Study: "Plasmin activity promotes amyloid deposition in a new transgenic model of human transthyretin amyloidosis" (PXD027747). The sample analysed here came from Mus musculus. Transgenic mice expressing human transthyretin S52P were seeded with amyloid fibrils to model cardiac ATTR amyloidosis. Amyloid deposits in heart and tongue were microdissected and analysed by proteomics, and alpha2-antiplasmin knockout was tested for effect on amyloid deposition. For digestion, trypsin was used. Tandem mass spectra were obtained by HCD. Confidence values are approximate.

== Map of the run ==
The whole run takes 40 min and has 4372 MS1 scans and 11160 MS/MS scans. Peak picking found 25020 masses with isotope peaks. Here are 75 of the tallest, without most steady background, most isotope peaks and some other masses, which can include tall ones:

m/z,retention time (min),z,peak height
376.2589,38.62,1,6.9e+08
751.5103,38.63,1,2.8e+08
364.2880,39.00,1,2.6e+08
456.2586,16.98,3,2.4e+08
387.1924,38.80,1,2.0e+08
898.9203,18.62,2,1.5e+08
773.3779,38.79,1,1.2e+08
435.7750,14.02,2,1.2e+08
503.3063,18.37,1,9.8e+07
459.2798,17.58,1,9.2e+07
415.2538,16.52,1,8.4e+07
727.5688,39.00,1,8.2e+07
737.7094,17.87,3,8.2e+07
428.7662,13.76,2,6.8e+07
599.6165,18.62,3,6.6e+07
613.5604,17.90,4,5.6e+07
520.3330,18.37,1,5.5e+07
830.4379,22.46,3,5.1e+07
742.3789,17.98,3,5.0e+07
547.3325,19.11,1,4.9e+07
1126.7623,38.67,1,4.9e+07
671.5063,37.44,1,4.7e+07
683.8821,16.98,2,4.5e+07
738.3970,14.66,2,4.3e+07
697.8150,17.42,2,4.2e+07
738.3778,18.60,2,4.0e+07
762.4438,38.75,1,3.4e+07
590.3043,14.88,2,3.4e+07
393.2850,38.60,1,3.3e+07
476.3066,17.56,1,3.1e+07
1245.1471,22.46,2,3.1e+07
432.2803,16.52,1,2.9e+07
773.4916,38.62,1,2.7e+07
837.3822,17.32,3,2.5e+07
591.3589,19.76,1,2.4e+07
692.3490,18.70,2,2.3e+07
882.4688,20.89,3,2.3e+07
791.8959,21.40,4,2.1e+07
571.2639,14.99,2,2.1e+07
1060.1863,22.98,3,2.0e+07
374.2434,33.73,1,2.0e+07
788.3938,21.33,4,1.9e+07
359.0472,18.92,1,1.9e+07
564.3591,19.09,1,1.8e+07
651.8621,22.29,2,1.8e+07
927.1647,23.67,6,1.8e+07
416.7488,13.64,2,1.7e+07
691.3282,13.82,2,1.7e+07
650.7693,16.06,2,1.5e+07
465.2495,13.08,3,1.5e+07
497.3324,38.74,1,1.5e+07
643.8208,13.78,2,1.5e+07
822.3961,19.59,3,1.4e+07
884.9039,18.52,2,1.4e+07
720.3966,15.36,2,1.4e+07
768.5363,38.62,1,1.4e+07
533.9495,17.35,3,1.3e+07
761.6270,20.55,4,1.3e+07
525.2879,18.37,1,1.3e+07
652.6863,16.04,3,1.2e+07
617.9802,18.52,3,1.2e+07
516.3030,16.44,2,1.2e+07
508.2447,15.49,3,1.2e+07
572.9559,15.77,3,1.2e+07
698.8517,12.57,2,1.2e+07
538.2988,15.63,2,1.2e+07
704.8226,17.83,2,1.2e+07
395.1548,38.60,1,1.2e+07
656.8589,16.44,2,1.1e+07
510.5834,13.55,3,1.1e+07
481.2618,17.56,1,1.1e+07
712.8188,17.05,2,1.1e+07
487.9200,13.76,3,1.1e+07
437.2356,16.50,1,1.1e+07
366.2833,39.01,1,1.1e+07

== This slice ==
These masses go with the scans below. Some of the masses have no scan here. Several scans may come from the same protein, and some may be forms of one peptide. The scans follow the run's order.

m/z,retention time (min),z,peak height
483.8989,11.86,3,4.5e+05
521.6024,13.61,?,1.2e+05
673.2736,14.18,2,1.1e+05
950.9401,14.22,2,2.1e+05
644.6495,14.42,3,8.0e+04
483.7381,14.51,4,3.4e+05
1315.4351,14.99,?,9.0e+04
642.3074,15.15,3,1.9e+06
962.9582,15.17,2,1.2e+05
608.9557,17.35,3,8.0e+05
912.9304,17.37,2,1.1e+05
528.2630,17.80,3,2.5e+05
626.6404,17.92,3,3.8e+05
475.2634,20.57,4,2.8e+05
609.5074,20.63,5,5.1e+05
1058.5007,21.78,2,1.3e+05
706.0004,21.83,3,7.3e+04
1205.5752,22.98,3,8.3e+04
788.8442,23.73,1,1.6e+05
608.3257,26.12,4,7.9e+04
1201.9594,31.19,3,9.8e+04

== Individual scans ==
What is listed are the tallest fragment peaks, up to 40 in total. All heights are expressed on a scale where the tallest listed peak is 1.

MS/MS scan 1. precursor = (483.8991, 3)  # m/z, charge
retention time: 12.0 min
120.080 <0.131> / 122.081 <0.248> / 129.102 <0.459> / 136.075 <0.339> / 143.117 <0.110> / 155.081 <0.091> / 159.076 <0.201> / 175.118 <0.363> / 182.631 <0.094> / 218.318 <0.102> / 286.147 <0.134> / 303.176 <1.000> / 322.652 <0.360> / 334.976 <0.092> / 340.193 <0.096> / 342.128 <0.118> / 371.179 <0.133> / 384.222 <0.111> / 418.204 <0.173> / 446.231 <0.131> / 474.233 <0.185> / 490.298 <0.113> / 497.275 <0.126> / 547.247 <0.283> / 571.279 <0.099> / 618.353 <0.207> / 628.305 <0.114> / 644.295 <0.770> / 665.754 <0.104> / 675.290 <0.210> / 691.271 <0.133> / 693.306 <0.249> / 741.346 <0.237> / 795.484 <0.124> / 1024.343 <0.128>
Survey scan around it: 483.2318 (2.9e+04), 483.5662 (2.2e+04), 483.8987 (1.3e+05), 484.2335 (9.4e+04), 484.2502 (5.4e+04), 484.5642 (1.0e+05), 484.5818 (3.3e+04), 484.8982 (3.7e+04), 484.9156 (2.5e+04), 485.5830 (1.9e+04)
Fragment assignments: y1 +R 175.118, y2 +Q 303.176, y3 +D 418.204, y4 +E 547.247, y5 +P 644.295, y5^2 322.652, b7 693.306, y2-17 286.147, b7-18 675.290, a2 129.102, internal-GT 159.076, internal-PED 342.128
Peptide matches:
#1 VGTKCCTLPEDQR	high

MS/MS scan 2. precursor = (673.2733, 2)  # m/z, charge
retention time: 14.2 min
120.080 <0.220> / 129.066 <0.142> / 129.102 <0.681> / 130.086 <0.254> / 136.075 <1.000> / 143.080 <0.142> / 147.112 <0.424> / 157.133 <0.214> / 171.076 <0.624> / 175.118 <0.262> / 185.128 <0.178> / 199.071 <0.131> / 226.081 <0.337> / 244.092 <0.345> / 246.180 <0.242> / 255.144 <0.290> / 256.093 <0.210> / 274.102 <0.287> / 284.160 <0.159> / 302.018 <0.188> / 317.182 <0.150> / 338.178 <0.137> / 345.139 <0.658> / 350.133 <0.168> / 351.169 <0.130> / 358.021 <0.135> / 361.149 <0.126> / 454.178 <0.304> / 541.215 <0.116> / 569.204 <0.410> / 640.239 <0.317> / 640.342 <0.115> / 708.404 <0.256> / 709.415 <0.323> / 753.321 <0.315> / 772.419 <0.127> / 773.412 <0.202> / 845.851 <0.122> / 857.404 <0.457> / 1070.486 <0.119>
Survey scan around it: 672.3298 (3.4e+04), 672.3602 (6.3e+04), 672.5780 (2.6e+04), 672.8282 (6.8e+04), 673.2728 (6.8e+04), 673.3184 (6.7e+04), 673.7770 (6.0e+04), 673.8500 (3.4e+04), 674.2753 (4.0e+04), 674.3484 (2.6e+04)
Fragment assignments: y1 +K 147.112, y3 +CT 351.169, y4 +C 454.178, y5 +D 569.204, y6 +A 640.239, y7 +L 753.321, b2 +EN 244.092, y1-18 129.102, y1-17 130.086, b2-18 226.081, internal-YGE 350.133, imm Y 136.075
Peptide matches:
#1 ENYGELADCCTK	high

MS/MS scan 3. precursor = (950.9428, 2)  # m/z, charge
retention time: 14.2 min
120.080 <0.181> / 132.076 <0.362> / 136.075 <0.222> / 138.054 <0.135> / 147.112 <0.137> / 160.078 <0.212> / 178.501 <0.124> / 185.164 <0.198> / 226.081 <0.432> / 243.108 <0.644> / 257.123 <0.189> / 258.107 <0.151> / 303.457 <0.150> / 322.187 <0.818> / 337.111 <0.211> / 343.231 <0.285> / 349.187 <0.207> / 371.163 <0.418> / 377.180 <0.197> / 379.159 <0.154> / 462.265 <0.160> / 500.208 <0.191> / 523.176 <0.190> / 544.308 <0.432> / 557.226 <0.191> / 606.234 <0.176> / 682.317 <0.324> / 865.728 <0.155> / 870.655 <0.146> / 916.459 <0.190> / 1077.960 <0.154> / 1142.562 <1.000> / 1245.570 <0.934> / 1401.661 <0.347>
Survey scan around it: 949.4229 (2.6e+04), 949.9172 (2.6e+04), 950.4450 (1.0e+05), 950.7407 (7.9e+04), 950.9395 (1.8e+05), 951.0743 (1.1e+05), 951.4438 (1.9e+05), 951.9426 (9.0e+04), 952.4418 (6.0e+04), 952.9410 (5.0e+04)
Fragment assignments: y1 +K 147.112, y3 +PV 343.231, y5 +NS 544.308, y11 1142.562, y12 +C 1245.570, y14 +GV 1401.661, b2 +NQ 243.108, b3 +Q 371.163, b4 +E 500.208, b5 +G 557.226, b2-17 226.081, internal-QQ 257.123, internal-QE 258.107
Peptide matches:
#1 NQQEGVCPEGSIDNSPVK	high

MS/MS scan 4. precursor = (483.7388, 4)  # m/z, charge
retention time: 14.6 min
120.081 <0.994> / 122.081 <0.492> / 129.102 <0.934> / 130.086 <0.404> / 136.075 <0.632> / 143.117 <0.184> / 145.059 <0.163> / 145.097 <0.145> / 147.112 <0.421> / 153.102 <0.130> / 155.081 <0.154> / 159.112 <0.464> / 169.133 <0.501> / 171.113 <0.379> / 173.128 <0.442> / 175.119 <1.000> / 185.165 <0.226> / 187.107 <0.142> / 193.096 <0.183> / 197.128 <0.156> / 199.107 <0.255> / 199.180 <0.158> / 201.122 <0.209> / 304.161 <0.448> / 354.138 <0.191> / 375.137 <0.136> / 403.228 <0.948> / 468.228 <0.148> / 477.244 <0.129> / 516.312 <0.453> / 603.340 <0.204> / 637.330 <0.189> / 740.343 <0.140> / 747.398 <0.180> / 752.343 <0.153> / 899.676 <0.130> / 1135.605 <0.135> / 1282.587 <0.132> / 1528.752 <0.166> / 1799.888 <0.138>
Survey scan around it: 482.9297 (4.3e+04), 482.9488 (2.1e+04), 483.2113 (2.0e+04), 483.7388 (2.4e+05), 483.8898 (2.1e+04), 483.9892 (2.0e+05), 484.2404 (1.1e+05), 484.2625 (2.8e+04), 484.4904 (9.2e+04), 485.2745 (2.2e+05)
Fragment assignments: y1 +R 175.119, y2 +E 304.161, y3 +V 403.228, y4 +L 516.312, y5 +S 603.340, y7 +SG 747.398, b2 +TP 199.107, a2 171.113, internal-SEH 354.138
Peptide matches:
#1 TPVSEHVTKCCSGSLVER	fairly high

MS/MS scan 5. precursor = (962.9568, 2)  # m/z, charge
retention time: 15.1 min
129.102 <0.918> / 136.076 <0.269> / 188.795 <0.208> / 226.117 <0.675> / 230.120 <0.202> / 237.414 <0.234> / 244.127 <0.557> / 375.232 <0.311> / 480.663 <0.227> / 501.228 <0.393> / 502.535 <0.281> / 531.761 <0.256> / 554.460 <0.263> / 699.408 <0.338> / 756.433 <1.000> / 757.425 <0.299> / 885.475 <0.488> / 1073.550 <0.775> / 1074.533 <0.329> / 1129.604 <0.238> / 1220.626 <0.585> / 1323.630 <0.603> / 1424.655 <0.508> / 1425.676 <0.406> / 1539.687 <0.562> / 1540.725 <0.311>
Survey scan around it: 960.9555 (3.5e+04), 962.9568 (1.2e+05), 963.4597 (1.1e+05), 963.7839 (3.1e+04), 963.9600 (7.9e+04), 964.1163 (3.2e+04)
Fragment assignments: y3 +VTR 375.232, y6 +PNL 699.408, y7 +G 756.433, y8 +E 885.475, y10 +ST 1073.550, y11 +F 1220.626, y12 +C 1323.630, y14 +DT 1539.687, b5 501.228, internal-DK 244.127
Peptide matches:
#1 AADKDTCFSTEGPNLVTR	high

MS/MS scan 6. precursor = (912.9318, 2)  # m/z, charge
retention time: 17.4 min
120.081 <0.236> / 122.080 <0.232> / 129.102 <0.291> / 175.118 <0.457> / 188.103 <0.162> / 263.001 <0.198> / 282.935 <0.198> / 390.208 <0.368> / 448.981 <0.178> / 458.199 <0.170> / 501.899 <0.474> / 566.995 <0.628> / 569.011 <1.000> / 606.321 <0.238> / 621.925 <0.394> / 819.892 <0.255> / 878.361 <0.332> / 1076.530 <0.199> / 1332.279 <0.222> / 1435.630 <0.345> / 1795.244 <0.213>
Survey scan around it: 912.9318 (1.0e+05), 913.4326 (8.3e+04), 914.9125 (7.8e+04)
Fragment assignments: y1 +R 175.118, y3 +NT 390.208, y9 1076.530, y13^2 819.892, b4 458.199, b7 +QYE 878.361, b12 1435.630
Peptide matches:
#1 ADRDQYELLCLDNTR	fairly high

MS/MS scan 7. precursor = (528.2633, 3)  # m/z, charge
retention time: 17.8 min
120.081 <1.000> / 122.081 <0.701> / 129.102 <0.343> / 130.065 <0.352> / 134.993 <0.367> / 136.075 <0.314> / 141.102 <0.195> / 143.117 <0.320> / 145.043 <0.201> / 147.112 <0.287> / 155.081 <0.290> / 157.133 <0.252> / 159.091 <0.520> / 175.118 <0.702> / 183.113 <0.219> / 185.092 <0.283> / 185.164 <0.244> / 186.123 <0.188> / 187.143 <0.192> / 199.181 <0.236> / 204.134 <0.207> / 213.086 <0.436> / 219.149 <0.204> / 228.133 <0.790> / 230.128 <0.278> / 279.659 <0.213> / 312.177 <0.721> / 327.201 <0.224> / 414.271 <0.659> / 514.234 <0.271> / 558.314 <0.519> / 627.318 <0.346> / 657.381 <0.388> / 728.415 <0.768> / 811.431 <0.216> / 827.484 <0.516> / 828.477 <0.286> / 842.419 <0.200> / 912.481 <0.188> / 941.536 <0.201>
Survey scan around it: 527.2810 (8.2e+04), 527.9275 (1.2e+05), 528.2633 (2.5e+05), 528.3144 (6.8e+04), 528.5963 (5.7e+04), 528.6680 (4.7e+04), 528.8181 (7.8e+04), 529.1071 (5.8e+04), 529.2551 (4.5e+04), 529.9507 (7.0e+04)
Fragment assignments: y1 +R 175.118, y2 +H 312.177, y4 +SD 514.234, y5 +L 627.318, y7 +AL 811.431, y8 +T 912.481
Peptide matches:
#1 CSPDPGLTALLSDHR selected as M+1	fairly high

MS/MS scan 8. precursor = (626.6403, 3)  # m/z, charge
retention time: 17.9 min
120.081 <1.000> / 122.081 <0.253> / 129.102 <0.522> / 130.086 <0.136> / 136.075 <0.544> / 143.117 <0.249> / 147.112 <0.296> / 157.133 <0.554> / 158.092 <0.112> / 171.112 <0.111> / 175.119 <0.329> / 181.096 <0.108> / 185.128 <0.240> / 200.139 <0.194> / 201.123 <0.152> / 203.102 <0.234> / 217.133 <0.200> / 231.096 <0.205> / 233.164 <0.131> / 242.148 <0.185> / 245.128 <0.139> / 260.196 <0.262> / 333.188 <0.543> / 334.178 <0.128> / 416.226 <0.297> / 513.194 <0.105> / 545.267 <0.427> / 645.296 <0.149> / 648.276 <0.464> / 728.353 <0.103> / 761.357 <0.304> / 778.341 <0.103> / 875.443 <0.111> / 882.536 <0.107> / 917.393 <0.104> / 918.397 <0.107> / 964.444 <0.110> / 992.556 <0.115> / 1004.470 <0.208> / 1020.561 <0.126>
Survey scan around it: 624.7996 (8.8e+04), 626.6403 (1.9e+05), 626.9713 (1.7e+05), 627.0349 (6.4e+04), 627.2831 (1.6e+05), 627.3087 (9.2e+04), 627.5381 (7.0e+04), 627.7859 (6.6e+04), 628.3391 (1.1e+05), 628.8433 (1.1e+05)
Fragment assignments: y1 +R 175.119, y3 +GT 333.188, y5 +PD 545.267, y6 +C 648.276, y7 +L 761.357, b6 728.353, b8 +FE 1004.470, y1-17 158.092, a2 200.139, imm F 120.081
Peptide matches:
#1 NLKQEDFELLCPDGTR	high

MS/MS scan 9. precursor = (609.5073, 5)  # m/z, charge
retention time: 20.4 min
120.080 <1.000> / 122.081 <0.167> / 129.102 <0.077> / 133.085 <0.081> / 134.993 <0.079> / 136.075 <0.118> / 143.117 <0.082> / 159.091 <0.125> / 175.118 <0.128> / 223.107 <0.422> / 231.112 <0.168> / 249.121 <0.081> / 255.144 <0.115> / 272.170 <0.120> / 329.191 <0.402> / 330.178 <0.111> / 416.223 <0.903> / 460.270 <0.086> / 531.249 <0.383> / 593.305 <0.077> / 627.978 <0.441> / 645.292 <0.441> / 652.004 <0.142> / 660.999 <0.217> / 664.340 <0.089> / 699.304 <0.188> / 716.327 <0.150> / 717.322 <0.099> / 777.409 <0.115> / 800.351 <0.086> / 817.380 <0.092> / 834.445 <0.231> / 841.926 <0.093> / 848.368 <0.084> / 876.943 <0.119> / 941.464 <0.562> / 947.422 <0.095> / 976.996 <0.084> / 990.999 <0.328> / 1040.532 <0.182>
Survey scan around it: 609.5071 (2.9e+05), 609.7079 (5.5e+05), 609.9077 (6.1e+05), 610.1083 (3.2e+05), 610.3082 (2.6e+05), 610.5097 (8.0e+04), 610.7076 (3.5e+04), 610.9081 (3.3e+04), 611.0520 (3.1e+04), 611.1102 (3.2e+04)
Fragment assignments: y1 +R 175.118, y2 +P 272.170, y3 +G 329.191, y4 +S 416.223, y5 +D 531.249, y6 +N 645.292, y7 +A 716.327, y8 +T 817.380, y2-17 255.144, y7-17 699.304, y8-17 800.351, y9-17 947.422, a2 223.107, internal-FT-18 231.112, internal-FT 249.121, imm F 120.080, imm Y 136.075, imm W 159.091
Peptide matches:
#1 SYWKSLGISPFHEFAEVVFTANDSGPR selected as M+2	fairly high

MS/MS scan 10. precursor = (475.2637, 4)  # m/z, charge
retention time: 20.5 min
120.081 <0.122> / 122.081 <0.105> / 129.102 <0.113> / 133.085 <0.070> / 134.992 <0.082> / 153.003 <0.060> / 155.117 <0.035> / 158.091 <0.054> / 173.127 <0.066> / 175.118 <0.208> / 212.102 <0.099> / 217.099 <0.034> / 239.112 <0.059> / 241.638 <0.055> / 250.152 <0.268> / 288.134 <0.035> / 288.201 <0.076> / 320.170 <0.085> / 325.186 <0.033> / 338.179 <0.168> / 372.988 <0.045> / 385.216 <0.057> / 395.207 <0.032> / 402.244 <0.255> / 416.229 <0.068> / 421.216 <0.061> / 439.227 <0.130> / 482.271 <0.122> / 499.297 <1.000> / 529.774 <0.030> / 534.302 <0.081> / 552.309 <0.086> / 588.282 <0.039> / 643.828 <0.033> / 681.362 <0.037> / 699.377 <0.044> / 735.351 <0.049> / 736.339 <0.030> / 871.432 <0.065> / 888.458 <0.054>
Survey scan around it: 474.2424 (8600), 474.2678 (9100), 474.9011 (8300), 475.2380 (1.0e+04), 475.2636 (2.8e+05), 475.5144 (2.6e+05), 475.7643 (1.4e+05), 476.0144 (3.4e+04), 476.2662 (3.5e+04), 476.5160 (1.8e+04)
Fragment assignments: y1 +R 175.118, y2 +L 288.201, y3 +N 402.244, y4 +P 499.297, y4^2 250.152, b3 +SLH 338.179, b4 +T 439.227, b5 +L 552.309, b6 +F 699.377, b8 +GD 871.432, b12^2 643.828, y1-17 158.091, y3-17 385.216, y4-17 482.271, y4-17^2 241.638, b3-18 320.170, b4-18 421.216, b5-18 534.302, b6-18 681.362, a2 173.127, internal-PN 212.102, internal-LC 217.099, internal-HT 239.112, internal-LCA 288.134, internal-IPN 325.186, internal-KLCA 416.229, imm F 120.081
Peptide matches:
#1 SLHTLFGDKLCAIPNLR	high

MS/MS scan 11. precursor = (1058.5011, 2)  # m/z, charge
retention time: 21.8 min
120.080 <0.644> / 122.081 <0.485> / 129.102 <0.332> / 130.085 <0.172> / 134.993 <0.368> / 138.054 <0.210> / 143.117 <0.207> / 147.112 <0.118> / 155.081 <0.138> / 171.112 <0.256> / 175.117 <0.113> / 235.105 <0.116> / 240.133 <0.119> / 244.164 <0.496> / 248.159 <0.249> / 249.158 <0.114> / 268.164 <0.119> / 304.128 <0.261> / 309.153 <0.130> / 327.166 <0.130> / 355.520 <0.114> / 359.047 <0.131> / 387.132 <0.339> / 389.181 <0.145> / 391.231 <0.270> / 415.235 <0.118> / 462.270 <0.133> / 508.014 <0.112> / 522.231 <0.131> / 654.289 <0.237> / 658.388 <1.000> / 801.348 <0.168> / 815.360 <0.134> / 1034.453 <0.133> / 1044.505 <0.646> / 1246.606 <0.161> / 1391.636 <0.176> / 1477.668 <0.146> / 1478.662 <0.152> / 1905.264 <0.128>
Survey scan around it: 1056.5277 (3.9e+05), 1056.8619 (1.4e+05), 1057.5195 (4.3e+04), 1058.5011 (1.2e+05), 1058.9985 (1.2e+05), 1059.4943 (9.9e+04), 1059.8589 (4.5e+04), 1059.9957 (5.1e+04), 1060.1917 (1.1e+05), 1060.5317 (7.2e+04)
Fragment assignments: y1 +K 147.112, y2 +P 244.164, y3 +F 391.231, y4 +A 462.270, y6 +PV 658.388, y10 1044.505, y12 +CV 1246.606, y15 +SGS 1477.668, b2 +AV 171.112, y1-18 129.102, y1-17 130.085, b3-18 240.133, b4-18 327.166, a2 143.117, internal-SF 235.105, internal-PVA 268.164, internal-PCAD 387.132, imm F 120.080, y15 13C 1478.662
Peptide matches:
#1 AVSSFFSGSCVPCADPVAFPK	fairly high

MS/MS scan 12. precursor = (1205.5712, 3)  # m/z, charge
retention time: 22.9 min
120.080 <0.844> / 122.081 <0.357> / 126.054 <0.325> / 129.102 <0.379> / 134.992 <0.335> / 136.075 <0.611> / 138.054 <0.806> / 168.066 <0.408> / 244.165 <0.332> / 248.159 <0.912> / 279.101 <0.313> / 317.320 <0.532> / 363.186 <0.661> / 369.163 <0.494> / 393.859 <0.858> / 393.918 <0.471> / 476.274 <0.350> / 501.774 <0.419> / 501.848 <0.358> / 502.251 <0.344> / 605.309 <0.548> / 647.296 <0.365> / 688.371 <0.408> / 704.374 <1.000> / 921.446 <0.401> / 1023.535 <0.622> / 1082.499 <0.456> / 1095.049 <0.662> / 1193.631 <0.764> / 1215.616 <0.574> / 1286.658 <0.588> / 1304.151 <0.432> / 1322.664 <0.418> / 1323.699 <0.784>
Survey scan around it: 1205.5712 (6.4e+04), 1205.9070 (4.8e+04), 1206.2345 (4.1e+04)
Fragment assignments: y2 +PK 244.165, y4 +EE 502.251, y10 1215.616, y11 +A 1286.658, y1-18 129.102, imm F 120.080, imm Y 136.075
Peptide matches:
#1 YEATLEKCCAEANPPACYGTVLAEFQPLVEEPK selected as M+1	low

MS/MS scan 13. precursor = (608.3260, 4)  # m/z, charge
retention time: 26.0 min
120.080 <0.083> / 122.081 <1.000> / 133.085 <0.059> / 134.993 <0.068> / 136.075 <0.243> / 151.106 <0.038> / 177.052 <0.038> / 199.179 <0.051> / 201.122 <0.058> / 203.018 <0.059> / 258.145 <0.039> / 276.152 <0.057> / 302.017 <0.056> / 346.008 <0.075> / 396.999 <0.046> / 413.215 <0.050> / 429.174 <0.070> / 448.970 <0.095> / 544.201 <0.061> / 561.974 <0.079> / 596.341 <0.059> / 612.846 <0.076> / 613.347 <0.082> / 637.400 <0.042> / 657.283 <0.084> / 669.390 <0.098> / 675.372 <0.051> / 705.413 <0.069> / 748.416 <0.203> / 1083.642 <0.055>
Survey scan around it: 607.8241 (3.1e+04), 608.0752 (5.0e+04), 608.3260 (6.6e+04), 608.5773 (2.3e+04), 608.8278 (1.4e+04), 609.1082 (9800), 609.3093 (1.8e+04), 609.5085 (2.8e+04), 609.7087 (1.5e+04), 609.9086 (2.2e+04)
Fragment assignments: y2 +EK 276.152, y10^2 612.846, y11^2 +I 669.390, y13^2 +SA 748.416, b4 413.215, b6 +ED 657.283, y2-18 258.145, internal-PCVE 429.174, internal-PCVED 544.201, imm Y 136.075, y10^2 13C 613.347
Peptide matches:
#1 LPCVEDYLSAILNRVCLLHEK selected as M+2	fairly high

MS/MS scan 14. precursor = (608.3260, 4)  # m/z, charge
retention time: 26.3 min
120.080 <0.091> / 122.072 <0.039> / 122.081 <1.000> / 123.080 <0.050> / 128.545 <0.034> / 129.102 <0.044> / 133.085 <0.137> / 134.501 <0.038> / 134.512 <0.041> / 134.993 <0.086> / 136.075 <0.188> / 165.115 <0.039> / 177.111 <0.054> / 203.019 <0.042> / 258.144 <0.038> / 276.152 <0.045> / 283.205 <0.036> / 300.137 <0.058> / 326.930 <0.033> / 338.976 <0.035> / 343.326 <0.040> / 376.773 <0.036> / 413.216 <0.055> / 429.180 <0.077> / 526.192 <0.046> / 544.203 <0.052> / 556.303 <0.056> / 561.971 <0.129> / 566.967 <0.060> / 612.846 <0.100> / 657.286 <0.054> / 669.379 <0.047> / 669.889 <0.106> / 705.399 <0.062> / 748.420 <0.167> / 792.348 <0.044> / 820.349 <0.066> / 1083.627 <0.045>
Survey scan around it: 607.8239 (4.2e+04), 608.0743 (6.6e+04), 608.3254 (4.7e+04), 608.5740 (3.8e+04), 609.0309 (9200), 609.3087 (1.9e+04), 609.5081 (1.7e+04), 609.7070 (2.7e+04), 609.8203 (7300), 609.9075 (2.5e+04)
Fragment assignments: y2 +EK 276.152, y9^2 556.303, y10^2 +L 612.846, y11^2 +I 669.379, y13^2 +SA 748.420, b4 413.216, b6 +ED 657.286, b7 +Y 820.349, y1-18 129.102, y2-18 258.144, a7 792.348, internal-PCV 300.137, internal-PCVE 429.180, internal-PCVED 544.203, imm Y 136.075
Peptide matches:
#1 LPCVEDYLSAILNRVCLLHEK selected as M+2	fairly high

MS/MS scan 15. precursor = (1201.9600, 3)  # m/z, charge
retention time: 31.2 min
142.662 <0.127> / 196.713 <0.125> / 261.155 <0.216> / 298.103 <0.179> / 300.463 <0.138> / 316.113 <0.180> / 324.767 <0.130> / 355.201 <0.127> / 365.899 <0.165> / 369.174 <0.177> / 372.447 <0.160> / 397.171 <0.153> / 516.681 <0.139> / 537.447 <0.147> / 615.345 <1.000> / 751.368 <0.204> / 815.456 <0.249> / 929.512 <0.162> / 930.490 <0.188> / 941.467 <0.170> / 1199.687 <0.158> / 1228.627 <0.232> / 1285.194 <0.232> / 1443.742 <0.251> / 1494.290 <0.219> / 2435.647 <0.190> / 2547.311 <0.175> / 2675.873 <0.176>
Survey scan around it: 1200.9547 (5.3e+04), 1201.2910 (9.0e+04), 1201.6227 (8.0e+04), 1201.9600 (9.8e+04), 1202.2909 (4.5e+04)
Fragment assignments: y2 +NK 261.155, y6 615.345, y8 +SL 815.456, y9 +N[Deamidated] 930.490, y23^2 1228.627, y27^2 1443.742, y28^2 +T 1494.290, b3 +EAD 316.113, b3-18 298.103, b4-18 397.171
Peptide matches:
#1 EADVSLTAFVLIALQEARDICEGQVN[Deamidated]SLPGSINK selected as M+2	low

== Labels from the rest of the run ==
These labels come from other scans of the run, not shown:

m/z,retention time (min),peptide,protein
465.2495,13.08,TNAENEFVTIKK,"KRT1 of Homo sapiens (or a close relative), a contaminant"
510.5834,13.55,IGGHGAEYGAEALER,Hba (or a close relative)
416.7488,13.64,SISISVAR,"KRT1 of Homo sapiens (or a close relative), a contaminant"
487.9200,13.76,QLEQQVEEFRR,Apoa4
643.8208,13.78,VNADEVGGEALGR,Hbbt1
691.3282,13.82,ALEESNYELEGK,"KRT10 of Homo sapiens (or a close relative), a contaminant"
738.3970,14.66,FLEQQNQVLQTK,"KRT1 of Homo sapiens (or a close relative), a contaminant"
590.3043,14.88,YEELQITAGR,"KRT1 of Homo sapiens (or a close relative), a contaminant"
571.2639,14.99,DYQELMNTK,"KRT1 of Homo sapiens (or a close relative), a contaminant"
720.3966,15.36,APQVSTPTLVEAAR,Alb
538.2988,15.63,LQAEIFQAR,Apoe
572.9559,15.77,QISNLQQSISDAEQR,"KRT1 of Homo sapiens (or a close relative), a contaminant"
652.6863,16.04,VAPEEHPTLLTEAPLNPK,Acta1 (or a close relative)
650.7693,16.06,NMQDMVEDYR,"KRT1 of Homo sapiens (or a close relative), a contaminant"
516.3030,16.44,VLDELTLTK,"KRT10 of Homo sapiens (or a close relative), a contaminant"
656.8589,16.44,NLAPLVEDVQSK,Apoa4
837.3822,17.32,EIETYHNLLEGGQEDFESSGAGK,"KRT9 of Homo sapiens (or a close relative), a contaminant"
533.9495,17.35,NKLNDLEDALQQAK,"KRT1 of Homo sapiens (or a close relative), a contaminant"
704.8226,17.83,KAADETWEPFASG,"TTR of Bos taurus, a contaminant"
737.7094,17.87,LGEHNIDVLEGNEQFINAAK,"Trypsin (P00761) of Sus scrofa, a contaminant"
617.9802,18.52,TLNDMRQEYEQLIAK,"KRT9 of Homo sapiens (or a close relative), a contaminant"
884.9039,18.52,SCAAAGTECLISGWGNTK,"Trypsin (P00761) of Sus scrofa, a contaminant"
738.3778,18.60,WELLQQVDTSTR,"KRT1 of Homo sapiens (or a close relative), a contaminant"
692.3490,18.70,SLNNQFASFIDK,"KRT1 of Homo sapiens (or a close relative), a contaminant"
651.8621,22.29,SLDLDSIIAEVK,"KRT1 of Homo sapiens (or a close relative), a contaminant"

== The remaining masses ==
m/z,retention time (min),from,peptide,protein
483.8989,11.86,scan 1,VGTKCCTLPEDQR,Alb
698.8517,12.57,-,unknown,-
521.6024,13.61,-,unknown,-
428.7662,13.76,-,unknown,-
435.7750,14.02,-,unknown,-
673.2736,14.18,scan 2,ENYGELADCCTK,Alb
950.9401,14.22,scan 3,NQQEGVCPEGSIDNSPVK,Tf
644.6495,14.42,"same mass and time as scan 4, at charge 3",TPVSEHVTKCCSGSLVER,Alb
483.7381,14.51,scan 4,TPVSEHVTKCCSGSLVER,Alb
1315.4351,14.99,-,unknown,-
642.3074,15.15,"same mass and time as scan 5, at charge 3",AADKDTCFSTEGPNLVTR,Alb
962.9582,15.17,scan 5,AADKDTCFSTEGPNLVTR,Alb
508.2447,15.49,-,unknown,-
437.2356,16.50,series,"likely an ethoxylated polymer, one of a series 44.026 Da apart in neutral mass",-
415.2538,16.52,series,"likely an ethoxylated polymer, one of a series 44.026 Da apart in neutral mass",-
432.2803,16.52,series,"likely an ethoxylated polymer, one of a series 44.026 Da apart in neutral mass",-
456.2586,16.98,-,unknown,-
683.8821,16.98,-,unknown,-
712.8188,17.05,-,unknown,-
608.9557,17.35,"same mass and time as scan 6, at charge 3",ADRDQYELLCLDNTR,Tf
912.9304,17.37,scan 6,ADRDQYELLCLDNTR,Tf
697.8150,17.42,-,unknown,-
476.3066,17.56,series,"likely an ethoxylated polymer, one of a series 44.026 Da apart in neutral mass",-
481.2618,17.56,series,"likely an ethoxylated polymer, one of a series 44.026 Da apart in neutral mass",-
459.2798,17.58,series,"likely an ethoxylated polymer, one of a series 44.026 Da apart in neutral mass",-
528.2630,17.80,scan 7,CSPDPGLTALLSDHR selected as M+1,Hpx
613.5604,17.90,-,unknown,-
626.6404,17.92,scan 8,NLKQEDFELLCPDGTR,Tf
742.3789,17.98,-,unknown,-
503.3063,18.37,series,"likely an ethoxylated polymer, one of a series 44.026 Da apart in neutral mass",-
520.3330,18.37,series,"likely an ethoxylated polymer, one of a series 44.026 Da apart in neutral mass",-
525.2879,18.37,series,"likely an ethoxylated polymer, one of a series 44.026 Da apart in neutral mass",-
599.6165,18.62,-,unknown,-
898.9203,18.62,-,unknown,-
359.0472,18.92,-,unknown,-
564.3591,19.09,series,"likely an ethoxylated polymer, one of a series 44.026 Da apart in neutral mass",-
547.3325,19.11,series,"likely an ethoxylated polymer, one of a series 44.026 Da apart in neutral mass",-
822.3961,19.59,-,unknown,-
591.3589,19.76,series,"likely an ethoxylated polymer, one of a series 44.026 Da apart in neutral mass",-
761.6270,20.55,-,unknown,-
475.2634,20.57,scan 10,SLHTLFGDKLCAIPNLR,Alb
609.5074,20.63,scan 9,SYWKSLGISPFHEFAEVVFTANDSGPR selected as M+2,"TTR of Bos taurus, a contaminant"
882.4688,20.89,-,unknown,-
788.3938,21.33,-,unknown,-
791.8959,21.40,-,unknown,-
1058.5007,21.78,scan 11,AVSSFFSGSCVPCADPVAFPK,Tf
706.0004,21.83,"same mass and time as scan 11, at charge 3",AVSSFFSGSCVPCADPVAFPK,Tf
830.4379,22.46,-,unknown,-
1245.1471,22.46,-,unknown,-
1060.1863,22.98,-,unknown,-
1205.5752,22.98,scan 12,YEATLEKCCAEANPPACYGTVLAEFQPLVEEPK selected as M+1 (uncertain),"Alb, if the peptide is right"
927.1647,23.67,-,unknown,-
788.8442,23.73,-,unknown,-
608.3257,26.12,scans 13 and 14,LPCVEDYLSAILNRVCLLHEK selected as M+2,Alb
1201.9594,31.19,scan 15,EADVSLTAFVLIALQEARDICEGQVN[Deamidated]SLPGSINK selected as M+2 (uncertain),"C3, if the peptide is right"
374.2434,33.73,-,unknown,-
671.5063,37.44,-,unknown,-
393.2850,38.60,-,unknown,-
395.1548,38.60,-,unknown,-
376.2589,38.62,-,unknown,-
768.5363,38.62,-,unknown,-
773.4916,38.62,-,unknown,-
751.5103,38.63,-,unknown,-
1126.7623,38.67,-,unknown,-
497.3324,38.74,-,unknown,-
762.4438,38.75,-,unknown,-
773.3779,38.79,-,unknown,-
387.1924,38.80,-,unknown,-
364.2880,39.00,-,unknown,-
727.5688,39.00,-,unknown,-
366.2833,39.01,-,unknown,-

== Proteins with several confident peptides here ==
- Scans 1, 2, 4, 5, 10, 13 and 14: 6 peptides of Albumin (Alb, P07724). These scans cover residues 89-117, 457-508 and 585-602 of its 608 residues. Scan 12 may belong here too.
- Scans 3, 6, 8 and 11: 4 peptides of Serotransferrin (Tf, Q921I1). These scans cover residues 168-188, 237-251, 344-361 and 573-588 of its 697 residues.